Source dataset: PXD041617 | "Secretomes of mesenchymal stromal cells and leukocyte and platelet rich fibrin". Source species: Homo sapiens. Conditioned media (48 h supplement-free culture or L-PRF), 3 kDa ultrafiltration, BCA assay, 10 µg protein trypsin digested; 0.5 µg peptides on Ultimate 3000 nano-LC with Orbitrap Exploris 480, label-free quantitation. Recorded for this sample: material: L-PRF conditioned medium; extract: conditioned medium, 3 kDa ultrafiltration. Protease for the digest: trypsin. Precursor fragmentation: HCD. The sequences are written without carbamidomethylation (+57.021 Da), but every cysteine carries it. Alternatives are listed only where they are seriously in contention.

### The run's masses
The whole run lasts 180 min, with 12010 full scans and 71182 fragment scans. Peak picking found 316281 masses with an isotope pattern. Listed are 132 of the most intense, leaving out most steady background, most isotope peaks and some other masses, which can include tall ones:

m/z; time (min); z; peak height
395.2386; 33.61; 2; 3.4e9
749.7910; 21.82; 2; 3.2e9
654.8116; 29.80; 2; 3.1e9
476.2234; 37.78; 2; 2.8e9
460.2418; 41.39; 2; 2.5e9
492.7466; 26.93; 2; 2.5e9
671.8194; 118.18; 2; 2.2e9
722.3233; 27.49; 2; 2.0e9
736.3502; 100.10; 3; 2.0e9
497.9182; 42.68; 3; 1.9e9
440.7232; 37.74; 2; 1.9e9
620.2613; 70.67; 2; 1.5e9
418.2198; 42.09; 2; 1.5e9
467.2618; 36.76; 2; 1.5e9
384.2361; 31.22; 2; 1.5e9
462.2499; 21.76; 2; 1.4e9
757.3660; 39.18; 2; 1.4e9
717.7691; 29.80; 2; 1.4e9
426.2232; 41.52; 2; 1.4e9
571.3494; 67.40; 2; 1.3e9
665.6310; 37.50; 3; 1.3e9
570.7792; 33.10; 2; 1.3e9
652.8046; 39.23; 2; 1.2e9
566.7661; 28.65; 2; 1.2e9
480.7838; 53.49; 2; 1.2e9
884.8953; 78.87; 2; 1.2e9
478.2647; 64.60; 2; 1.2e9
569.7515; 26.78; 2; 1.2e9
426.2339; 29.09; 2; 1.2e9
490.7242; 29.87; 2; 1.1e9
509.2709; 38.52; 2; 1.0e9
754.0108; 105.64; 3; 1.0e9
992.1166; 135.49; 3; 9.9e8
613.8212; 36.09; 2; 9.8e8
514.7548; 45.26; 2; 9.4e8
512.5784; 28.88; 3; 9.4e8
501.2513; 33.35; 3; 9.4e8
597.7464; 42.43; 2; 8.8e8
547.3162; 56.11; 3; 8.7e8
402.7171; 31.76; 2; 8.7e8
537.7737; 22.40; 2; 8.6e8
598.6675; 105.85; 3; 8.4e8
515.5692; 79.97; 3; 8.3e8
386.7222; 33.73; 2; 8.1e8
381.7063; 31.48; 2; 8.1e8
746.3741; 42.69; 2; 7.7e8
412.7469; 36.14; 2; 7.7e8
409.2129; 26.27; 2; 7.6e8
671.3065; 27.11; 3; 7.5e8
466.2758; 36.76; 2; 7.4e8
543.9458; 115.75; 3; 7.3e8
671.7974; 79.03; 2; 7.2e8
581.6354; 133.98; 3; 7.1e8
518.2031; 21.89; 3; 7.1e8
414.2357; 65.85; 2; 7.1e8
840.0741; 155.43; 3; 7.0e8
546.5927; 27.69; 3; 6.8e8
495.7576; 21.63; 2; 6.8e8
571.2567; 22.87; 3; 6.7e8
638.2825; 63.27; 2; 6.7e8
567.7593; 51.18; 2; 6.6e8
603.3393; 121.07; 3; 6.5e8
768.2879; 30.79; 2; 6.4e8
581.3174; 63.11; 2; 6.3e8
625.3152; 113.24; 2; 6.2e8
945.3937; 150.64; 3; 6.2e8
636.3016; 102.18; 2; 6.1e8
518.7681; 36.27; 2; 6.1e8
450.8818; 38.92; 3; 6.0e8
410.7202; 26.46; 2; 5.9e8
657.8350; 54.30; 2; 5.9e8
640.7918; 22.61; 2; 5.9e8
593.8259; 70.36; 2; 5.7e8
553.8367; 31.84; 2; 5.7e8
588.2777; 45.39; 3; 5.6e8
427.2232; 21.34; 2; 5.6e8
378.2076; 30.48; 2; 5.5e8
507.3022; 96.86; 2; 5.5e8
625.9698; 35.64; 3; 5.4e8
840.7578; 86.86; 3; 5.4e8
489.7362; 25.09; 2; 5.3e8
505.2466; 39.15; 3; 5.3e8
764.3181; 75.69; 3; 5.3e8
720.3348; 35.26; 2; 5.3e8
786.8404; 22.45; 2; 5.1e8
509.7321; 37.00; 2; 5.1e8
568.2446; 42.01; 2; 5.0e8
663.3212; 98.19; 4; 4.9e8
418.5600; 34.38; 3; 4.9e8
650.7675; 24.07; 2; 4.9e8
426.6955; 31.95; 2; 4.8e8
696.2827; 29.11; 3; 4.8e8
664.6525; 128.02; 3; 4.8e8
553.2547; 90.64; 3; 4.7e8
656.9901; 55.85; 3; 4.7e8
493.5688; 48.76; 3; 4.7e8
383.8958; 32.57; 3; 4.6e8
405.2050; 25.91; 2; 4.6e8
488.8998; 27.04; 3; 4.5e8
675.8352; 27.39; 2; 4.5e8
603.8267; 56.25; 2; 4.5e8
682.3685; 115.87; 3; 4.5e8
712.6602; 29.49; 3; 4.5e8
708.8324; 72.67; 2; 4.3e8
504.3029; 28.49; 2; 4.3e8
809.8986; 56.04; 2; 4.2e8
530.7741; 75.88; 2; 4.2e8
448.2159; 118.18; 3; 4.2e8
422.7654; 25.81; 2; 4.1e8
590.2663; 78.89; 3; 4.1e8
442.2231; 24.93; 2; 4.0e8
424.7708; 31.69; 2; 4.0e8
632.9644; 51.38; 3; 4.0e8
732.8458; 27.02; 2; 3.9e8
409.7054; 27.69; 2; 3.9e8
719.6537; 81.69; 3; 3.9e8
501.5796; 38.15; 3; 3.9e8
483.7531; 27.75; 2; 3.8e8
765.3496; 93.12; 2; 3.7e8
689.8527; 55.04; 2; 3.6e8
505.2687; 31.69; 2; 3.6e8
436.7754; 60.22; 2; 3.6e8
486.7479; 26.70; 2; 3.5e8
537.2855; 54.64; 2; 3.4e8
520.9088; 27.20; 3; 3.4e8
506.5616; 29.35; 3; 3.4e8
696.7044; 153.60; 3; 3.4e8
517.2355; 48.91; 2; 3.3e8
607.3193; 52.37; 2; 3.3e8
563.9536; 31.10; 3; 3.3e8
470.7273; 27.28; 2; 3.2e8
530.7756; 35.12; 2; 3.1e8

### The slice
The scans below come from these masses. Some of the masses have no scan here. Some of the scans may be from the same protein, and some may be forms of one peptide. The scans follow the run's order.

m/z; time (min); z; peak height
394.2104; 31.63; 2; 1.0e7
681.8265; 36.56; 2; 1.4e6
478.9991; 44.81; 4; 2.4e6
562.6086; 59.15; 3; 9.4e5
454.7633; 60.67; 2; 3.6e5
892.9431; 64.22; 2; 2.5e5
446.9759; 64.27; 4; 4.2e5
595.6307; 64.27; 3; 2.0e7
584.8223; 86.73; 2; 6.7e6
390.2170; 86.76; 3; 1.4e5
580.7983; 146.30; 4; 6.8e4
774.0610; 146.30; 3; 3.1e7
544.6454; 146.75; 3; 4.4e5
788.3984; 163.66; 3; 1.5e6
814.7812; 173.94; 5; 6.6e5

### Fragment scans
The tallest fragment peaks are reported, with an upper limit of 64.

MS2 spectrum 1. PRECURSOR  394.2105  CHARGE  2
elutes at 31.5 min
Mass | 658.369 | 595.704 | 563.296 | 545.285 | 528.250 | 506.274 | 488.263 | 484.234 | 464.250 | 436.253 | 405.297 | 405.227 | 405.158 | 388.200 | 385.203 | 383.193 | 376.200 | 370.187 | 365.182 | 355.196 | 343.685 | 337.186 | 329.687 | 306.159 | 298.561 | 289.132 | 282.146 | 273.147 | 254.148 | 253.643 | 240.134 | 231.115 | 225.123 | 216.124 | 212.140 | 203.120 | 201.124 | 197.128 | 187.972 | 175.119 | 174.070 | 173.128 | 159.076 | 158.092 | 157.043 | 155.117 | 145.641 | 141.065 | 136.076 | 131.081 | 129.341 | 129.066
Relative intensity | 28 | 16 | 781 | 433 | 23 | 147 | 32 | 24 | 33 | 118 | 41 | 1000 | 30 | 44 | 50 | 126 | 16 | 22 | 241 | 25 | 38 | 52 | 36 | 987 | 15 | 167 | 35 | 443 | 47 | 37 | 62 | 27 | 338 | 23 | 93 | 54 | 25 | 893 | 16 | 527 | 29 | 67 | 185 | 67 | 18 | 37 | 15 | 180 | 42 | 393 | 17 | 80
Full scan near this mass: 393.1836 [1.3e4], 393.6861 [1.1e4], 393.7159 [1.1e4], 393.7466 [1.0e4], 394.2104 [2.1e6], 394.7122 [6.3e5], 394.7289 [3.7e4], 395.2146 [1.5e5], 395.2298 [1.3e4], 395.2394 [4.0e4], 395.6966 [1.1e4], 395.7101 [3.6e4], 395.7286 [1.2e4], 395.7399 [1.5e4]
Best match: (-18.01)-ELGTVMR - medium
Ions assigned:
mz,ion
131.081,GT-CO internal
141.065,GT-H2O internal
158.092,y1-NH3
159.076,GT internal
173.128,TV-CO internal
175.119,y1
197.128,a2
201.124,TV internal
203.120,VM-CO internal
225.123,b2
231.115,VM internal
253.643,y4++
254.148,a3
273.147,y5-H2O++
282.146,b3
289.132,y2-NH3
306.159,y2
329.687,y6-H2O++
355.196,a4
365.182,b4-H2O
383.193,b4
385.203,prec-H2O++
388.200,y3-NH3
405.227,y3
464.250,b5-H2O
488.263,y4-H2O
506.274,y4
545.285,y5-H2O
563.296,y5
658.369,y6-H2O

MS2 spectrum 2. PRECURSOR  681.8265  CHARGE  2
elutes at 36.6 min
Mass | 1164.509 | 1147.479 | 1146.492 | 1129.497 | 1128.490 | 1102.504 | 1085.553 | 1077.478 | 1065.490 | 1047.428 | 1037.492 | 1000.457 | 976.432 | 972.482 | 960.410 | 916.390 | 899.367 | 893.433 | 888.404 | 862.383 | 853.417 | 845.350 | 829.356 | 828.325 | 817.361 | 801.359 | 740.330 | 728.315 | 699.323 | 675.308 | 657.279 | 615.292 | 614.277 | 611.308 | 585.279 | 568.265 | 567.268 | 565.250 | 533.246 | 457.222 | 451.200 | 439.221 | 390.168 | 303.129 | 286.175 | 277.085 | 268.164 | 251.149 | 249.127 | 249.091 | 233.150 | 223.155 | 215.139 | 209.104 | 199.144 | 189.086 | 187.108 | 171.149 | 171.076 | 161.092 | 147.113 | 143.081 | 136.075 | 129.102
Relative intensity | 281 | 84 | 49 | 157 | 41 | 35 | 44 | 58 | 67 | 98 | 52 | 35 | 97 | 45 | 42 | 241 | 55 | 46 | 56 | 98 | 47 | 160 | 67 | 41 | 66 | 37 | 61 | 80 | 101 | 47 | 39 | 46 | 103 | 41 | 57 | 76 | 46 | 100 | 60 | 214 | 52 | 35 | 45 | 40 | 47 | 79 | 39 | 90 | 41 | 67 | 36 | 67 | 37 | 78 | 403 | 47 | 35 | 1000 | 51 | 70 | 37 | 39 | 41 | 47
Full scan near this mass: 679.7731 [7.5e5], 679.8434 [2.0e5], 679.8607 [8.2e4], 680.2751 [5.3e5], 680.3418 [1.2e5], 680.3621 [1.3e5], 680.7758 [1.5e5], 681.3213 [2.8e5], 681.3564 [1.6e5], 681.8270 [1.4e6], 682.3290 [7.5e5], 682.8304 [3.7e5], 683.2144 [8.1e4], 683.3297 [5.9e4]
Best match: VVSTNYNQHAMV - high
Ions assigned:
mz,ion
136.075,imm Y
161.092,ST-CO internal
171.076,ST-H2O internal
171.149,a2
187.108,VS internal
189.086,ST internal
199.144,b2
209.104,HA internal
249.127,y2
268.164,b3-H2O
286.175,b3
303.129,STN internal
457.222,y4
585.279,y5
614.277,b11-H2O++
699.323,y6
862.383,y7
976.432,y8
1077.478,y9
1146.492,y10-H2O
1147.479,y10-NH3
1164.509,y10

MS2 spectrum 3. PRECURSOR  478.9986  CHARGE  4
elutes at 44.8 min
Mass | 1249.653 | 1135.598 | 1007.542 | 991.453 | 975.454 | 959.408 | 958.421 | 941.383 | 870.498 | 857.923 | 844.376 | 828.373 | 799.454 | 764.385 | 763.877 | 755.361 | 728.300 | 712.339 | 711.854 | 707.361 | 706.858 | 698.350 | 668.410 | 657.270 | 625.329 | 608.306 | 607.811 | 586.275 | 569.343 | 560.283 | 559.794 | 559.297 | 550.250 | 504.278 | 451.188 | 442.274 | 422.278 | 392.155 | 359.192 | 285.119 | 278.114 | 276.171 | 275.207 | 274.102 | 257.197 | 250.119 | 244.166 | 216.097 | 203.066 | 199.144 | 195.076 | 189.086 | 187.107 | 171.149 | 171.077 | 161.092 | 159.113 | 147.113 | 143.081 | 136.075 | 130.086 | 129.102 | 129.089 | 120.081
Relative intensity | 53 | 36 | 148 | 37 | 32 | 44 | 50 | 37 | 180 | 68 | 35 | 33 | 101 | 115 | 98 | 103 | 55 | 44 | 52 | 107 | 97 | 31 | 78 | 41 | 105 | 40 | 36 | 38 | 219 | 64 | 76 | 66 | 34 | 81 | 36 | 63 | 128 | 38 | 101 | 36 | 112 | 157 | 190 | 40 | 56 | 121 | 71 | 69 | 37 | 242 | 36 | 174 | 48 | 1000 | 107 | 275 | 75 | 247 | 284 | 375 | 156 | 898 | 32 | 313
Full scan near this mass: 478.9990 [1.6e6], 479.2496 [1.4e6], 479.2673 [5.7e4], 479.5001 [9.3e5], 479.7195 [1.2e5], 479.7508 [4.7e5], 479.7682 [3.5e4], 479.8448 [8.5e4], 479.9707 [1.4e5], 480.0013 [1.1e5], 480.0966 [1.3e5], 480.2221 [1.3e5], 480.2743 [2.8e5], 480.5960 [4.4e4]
Against scan 2, this peptide measures about 550.33 Da heavier. Recurring here: scan 2's b2. Shifted by that mass: that scan's y2 to 799.454 (y6 here), y4 to 1007.542 (y8 here), y5 to 1135.598 (y9 here), y6 to 1249.653 (y10 here).
Best match: VVSTNYNQHAMVFFKK - high
Ions assigned:
mz,ion
120.081,imm F
129.102,y1-H2O
130.086,y1-NH3
136.075,imm Y
147.113,y1
159.113,VS-CO internal
161.092,ST-CO internal
171.077,ST-H2O internal
171.149,a2
187.107,VS internal
189.086,ST internal
199.144,b2
216.097,TN internal
250.119,NY-CO internal
257.197,y2-H2O
275.207,y2
276.171,FK internal
278.114,NY internal
392.155,NYN internal
422.278,y3
504.278,y8++
559.794,y9-NH3++
569.343,y4
625.329,y10++
668.410,y5
698.350,y11-NH3++
706.858,y11++
707.361,y11++ isotope
755.361,y12-NH3++
763.877,y12++
764.385,y12++ isotope
799.454,y6
857.923,y14++
870.498,y7
1007.542,y8
1135.598,y9
1249.653,y10

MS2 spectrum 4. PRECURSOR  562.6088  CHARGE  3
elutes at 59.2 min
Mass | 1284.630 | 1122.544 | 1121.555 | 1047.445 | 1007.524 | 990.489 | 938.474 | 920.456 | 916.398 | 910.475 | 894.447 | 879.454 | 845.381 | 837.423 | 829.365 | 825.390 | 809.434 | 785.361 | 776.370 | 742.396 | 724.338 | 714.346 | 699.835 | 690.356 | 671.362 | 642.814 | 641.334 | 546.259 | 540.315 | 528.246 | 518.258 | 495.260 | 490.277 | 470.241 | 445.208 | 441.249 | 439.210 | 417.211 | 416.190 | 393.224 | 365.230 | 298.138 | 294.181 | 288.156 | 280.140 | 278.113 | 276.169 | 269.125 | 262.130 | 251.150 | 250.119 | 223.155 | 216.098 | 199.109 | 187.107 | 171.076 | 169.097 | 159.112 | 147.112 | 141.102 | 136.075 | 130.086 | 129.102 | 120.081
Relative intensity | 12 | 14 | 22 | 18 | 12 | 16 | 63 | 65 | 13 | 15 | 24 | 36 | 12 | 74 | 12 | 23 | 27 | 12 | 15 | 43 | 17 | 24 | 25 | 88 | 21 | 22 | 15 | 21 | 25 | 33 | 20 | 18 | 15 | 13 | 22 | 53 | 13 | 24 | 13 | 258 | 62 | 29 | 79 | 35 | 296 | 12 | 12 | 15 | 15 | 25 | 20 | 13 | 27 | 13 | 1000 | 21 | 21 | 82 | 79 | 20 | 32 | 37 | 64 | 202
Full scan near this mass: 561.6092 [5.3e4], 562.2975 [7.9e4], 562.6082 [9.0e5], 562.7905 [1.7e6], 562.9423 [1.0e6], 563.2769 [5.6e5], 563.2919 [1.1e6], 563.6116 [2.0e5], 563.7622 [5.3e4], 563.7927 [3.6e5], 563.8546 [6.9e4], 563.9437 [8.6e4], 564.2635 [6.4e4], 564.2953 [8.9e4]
Best match: VSTNYNQHAMVFFK - high
Ions assigned:
mz,ion
120.081,imm F
129.102,y1-H2O
130.086,y1-NH3
136.075,imm Y
147.112,y1
159.112,a2
169.097,b2-H2O
187.107,b2
216.098,TN internal
250.119,NY-CO internal
276.169,y2-H2O
278.113,NY internal
288.156,b3
294.181,y2
439.210,HAMV internal
441.249,y3
540.315,y4
642.814,y10++
671.362,y5
699.835,y11++
742.396,y6
785.361,y13-NH3++
879.454,y7
990.489,y8-NH3
1121.555,y9
1284.630,y10

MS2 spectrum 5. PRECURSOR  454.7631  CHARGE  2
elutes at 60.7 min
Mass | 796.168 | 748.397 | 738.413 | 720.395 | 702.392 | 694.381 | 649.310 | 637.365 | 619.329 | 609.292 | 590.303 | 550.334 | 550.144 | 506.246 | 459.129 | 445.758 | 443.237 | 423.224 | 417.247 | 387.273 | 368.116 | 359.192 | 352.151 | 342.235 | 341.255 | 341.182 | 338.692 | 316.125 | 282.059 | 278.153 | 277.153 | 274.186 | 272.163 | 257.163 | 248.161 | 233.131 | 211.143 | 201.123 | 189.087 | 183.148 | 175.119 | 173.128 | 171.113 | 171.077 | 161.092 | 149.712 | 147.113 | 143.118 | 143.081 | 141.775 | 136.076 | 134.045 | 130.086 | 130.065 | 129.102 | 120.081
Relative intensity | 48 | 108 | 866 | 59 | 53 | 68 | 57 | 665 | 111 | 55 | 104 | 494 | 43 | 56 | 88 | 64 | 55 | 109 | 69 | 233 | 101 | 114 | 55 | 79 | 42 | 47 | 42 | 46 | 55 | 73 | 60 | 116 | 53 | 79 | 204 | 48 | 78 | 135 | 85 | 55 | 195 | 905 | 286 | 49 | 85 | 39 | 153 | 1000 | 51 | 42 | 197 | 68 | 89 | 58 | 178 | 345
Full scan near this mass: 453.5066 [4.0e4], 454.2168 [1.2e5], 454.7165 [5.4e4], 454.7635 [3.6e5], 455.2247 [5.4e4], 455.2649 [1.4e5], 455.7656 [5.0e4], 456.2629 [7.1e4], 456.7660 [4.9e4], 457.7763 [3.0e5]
Best match: GLTSYLVR - high
Ions assigned:
mz,ion
136.076,imm Y
143.118,a2
161.092,TS-CO internal
171.077,TS-H2O internal
171.113,b2
175.119,y1
189.087,TS internal
257.163,y2-NH3
272.163,b3
274.186,y2
277.153,YL internal
341.182,b4-H2O
352.151,TSY internal
359.192,b4
387.273,y3
417.247,y7-H2O++
445.758,prec-H2O++
550.334,y4
637.365,y5
738.413,y6

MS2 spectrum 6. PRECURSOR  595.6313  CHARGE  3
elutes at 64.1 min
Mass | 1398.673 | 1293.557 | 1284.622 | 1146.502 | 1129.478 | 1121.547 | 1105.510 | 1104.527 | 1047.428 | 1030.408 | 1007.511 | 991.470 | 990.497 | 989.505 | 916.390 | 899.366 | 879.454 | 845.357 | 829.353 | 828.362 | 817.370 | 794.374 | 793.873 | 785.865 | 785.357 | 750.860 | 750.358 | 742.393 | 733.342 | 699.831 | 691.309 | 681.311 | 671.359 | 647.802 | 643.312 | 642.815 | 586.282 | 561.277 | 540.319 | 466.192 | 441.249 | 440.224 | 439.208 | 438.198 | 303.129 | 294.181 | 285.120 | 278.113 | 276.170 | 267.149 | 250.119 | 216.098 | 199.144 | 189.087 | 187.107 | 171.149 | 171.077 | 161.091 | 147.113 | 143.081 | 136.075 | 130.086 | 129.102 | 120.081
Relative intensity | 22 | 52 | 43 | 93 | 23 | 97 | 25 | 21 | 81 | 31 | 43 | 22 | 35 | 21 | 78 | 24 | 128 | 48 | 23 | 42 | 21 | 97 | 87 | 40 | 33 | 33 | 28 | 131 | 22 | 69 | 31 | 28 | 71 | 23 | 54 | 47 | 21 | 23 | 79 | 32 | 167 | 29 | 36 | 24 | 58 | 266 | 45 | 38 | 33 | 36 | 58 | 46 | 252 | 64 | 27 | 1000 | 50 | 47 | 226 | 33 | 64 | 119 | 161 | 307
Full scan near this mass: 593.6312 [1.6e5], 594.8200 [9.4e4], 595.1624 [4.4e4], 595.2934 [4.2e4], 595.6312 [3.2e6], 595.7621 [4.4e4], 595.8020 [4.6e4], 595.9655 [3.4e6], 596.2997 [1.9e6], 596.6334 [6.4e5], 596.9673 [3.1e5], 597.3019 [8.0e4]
Compared with scan 4, this peptide measures about 99.07 Da heavier. Shared peaks include that scan's y4, y5, y6, y7, y9, y10, y10++ and y11++.
Best match: VVSTNYNQHAMVFFK - high
Ions assigned:
mz,ion
120.081,imm F
129.102,y1-H2O
130.086,y1-NH3
136.075,imm Y
147.113,y1
161.091,ST-CO internal
171.077,ST-H2O internal
171.149,a2
187.107,VS internal
189.087,ST internal
199.144,b2
216.098,TN internal
250.119,NY-CO internal
276.170,y2-H2O
278.113,NY internal
285.120,STN-H2O internal
294.181,y2
303.129,STN internal
439.208,HAMV internal
440.224,y7++
441.249,y3
466.192,STNY internal
540.319,y4
561.277,y9++
642.815,y10++
643.312,y10++ isotope
671.359,y5
699.831,y11++
742.393,y6
750.358,y12++
750.860,y12++ isotope
785.357,y13-NH3++
785.865,y13-NH3++ isotope
793.873,y13++
794.374,y13++ isotope
879.454,y7
990.497,y8-NH3
1007.511,y8
1104.527,y9-NH3
1121.547,y9
1284.622,y10
1398.673,y11

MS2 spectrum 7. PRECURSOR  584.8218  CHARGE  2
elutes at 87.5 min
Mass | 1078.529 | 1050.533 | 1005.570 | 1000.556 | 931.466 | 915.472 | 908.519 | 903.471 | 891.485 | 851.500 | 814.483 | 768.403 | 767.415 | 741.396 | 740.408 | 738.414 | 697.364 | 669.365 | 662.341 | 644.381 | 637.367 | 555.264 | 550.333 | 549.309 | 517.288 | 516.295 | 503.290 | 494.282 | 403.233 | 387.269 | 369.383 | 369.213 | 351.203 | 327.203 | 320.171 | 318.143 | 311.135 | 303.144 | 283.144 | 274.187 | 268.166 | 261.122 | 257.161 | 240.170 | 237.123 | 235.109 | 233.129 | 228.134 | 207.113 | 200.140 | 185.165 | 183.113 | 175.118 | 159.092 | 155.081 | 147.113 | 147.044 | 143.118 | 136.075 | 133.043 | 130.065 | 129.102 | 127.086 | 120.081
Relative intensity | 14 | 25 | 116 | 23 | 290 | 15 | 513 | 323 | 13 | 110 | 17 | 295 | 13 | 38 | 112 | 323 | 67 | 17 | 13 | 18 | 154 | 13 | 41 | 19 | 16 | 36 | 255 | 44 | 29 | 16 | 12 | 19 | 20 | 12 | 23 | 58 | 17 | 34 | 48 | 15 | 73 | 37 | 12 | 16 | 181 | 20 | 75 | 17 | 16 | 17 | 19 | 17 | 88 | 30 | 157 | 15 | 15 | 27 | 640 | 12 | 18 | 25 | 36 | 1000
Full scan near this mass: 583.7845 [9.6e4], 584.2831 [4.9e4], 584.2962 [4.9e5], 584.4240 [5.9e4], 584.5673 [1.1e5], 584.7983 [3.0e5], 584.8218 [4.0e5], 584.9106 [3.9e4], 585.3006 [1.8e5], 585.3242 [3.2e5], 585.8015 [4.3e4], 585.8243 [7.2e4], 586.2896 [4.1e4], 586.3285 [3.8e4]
Compared with scan 5, the neutral mass is about 260.12 Da heavier. Shared peaks include that scan's y1, y2, y3, y4, y5 and y6.
Best match: YPGLTSYLVR - high
Ions assigned:
mz,ion
127.086,PG-CO internal
136.075,imm Y
155.081,PG internal
175.118,y1
233.129,a2
257.161,y2-NH3
261.122,b2
268.166,PGL internal
274.187,y2
318.143,b3
369.213,PGLT internal
387.269,y3
494.282,y9-H2O++
503.290,y9++
550.333,y4
637.367,y5
738.414,y6
851.500,y7
891.485,y8-NH3
908.519,y8
1005.570,y9

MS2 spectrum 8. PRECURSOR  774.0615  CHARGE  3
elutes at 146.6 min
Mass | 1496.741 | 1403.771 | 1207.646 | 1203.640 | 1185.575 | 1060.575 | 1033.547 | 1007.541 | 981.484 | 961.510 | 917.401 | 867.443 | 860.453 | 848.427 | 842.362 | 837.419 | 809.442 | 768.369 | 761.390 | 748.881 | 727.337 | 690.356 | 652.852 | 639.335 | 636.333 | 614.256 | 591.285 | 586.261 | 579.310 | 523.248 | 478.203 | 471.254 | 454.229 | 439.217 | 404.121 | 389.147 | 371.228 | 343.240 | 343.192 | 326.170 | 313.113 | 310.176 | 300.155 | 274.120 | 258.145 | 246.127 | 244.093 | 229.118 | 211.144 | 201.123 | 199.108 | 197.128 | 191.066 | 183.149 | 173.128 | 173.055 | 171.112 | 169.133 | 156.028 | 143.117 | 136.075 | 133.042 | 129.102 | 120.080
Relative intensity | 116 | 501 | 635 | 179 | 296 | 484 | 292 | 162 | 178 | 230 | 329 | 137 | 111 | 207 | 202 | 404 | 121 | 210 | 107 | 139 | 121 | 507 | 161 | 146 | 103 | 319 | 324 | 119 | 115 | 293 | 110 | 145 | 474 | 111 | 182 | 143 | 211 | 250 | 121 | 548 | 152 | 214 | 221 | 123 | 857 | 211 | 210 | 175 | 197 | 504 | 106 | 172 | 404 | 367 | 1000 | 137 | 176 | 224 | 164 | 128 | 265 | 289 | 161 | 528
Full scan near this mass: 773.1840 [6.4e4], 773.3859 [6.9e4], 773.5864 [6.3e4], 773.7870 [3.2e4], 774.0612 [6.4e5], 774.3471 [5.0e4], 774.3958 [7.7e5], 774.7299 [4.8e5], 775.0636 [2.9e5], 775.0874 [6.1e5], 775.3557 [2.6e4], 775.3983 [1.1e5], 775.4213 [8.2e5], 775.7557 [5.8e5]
Best match: SLGLPENHIVFPVPIDQCIDG - high
Ions assigned:
mz,ion
120.080,imm F
133.042,imm C(cam)
173.055,y2-H2O
173.128,a2
191.066,y2
201.123,b2
258.145,b3
326.170,PID internal
371.228,b4
389.147,CID internal
404.121,DQC internal
454.229,LPEN internal
478.203,PENH internal
579.310,b6-H2O
591.285,PENHI internal
614.256,PIDQC internal
652.852,b12++
690.356,PENHIV internal
848.427,b8
917.401,y8
961.510,b9
1060.575,b10
1207.646,b11
1403.771,b13

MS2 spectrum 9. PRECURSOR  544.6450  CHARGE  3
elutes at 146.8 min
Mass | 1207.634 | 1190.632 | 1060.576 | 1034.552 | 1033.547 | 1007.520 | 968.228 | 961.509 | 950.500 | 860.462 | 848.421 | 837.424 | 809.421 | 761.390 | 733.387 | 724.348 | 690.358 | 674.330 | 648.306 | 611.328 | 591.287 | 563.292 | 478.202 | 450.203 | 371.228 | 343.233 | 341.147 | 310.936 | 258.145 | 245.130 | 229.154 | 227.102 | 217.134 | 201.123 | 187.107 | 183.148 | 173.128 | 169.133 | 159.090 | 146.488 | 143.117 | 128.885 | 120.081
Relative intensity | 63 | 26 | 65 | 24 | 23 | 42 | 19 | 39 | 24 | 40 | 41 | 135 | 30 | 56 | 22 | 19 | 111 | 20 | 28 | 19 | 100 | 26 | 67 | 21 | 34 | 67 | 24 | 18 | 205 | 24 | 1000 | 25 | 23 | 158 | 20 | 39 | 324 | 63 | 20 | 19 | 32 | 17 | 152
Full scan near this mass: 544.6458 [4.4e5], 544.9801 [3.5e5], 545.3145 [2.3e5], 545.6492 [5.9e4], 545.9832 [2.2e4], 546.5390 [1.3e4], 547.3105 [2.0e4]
Compared with scan 8, this peptide measures about 688.25 Da lighter. Shared peaks include that scan's b2, b3, b4, b8, b9, b10 and b11. Shifted by that mass: scan 8's y8 to 229.154 (y2 here).
Best match: SLGLPENHIVFPVPI - high
Ions assigned:
mz,ion
120.081,imm F
173.128,a2
201.123,b2
217.134,FP-CO internal
227.102,PE internal
229.154,y2
245.130,FP internal
258.145,b3
341.147,PEN internal
343.233,a4
371.228,b4
478.202,PENH internal
591.287,PENHI internal
690.358,PENHIV internal
848.421,b8
961.509,b9
1060.576,b10
1207.634,b11

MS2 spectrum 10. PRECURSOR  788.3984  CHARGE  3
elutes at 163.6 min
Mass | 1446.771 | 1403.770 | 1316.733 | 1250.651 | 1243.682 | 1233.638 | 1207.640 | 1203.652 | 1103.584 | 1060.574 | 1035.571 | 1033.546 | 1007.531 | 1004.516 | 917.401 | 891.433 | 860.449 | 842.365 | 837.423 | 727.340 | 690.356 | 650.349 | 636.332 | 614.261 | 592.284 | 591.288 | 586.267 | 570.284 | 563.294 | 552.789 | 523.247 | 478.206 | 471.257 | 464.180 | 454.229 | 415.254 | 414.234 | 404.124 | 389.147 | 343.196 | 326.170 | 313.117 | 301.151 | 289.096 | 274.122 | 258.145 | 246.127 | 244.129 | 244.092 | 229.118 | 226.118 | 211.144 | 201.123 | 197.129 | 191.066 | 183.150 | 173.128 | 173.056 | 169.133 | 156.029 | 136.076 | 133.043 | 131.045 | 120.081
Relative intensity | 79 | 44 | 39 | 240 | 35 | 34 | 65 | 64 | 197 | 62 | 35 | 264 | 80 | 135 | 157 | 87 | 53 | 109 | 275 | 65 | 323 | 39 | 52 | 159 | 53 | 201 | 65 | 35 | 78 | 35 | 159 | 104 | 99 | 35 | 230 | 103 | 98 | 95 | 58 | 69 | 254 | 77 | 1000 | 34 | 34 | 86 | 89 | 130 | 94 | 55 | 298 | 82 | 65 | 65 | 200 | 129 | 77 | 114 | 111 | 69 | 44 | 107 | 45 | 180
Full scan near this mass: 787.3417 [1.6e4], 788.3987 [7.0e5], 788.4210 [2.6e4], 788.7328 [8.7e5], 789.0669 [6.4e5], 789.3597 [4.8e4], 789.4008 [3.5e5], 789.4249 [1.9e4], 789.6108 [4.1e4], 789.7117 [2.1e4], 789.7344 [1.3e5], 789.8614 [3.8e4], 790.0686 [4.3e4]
Relative to scan 8, the neutral mass is about 43.01 Da heavier. The peaks in common include scan 8's y2 and y8. Shifted by that mass: scan 8's b2 to 244.129, b3 to 301.151, b4 to 414.234, b8 to 891.433, b9 to 1004.516.
Best match: (+43.01)-SLGLPENHIVFPVPIDQCIDG - fairly high
Ions assigned:
mz,ion
120.081,imm F
131.045,b1
133.043,imm C(cam)
173.056,y2-H2O
191.066,y2
226.118,b2-H2O
244.129,b2
301.151,b3
326.170,PID internal
389.147,CID internal
404.124,DQC internal
414.234,b4
454.229,LPEN internal
464.180,y4
478.206,PENH internal
591.288,PENHI internal
614.261,PIDQC internal
650.349,PVPIDQ internal
690.356,PENHIV internal
727.340,PIDQCI internal
891.433,b8
917.401,y8
1004.516,b9
1103.584,b10
1250.651,b11
1446.771,b13

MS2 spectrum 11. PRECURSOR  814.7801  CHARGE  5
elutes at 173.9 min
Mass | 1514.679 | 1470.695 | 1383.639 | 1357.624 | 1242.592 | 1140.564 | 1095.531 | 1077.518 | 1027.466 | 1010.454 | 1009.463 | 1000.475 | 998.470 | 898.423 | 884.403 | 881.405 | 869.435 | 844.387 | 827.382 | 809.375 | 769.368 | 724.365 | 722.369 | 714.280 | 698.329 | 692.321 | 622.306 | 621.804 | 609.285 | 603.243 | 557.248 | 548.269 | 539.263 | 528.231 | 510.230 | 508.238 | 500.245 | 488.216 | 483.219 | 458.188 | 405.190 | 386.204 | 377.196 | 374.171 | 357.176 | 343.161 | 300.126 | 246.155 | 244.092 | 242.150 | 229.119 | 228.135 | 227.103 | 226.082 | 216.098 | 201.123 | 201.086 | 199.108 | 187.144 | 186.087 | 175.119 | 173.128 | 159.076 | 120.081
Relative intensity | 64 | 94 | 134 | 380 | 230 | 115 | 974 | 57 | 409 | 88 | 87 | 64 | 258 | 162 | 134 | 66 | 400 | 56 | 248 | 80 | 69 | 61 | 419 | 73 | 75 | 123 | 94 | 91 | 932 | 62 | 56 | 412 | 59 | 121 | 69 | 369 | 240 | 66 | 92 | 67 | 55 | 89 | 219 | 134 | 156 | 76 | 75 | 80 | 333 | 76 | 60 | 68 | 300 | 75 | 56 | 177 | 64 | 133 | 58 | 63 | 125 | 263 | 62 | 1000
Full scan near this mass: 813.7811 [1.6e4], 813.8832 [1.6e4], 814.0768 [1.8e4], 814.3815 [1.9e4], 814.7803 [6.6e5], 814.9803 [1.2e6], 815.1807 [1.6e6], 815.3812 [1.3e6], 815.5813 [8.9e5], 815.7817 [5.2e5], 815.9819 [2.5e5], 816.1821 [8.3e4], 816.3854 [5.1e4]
Best match: SLGQNPTEAELQDMINEVDADGNGTIDFPEFLTMMAR - fairly high
Ions assigned:
mz,ion
120.081,imm F
159.076,GT internal
173.128,a2
175.119,y1
186.087,GQ internal
199.108,PT internal
201.086,EA internal
201.123,b2
216.098,QD-CO internal
227.103,PE internal
228.135,IN internal
229.119,EV internal
242.150,LQ internal
244.092,QD internal
246.155,y2
343.161,NEV internal
357.176,LQD internal
374.171,FPE internal
377.196,y3
386.204,b4
458.188,NEVD internal
483.219,b5-NH3
488.216,LQDM internal
500.245,b5
508.238,y4
528.231,PTEAE internal
539.263,y9-H2O++
548.269,y9++
609.285,y5
621.804,y10++
622.306,y10++ isotope
722.369,y6
809.375,b8-H2O
827.382,b8
869.435,y7
881.405,b9-NH3
898.423,b9
998.470,y8
1009.463,b10-H2O
1027.466,b10
1077.518,y9-H2O
1095.531,y9
1242.592,y10
1357.624,y11
1383.639,b13
1470.695,y12
1514.679,b14

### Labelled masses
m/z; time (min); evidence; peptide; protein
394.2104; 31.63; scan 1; (-18.01)-ELGTVMR (uncertain); CALM1 (or a close relative), if the peptide is right
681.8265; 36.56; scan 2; VVSTNYNQHAMV; LCN2
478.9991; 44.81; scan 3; VVSTNYNQHAMVFFKK; LCN2
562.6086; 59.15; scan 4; VSTNYNQHAMVFFK; LCN2
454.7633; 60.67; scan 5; GLTSYLVR; LCN2
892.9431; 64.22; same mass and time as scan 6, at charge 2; VVSTNYNQHAMVFFK; LCN2
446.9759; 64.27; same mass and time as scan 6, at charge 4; VVSTNYNQHAMVFFK; LCN2
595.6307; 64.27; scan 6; VVSTNYNQHAMVFFK; LCN2
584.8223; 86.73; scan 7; YPGLTSYLVR; LCN2
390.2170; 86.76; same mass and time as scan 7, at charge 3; YPGLTSYLVR; LCN2
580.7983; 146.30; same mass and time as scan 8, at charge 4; SLGLPENHIVFPVPIDQCIDG; LCN2
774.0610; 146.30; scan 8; SLGLPENHIVFPVPIDQCIDG; LCN2
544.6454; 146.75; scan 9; SLGLPENHIVFPVPI; LCN2
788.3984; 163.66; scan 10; (+43.01)-SLGLPENHIVFPVPIDQCIDG; LCN2
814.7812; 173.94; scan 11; SLGQNPTEAELQDMINEVDADGNGTIDFPEFLTMMAR; CALM1

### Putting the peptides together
- Scans 2, 3, 4, 5, 6, 7, 8, 9 and 10: 8 peptides of Neutrophil gelatinase-associated lipocalin (LCN2, P80188). These scans cover residues 120-145 and 178-198 of its 198 residues.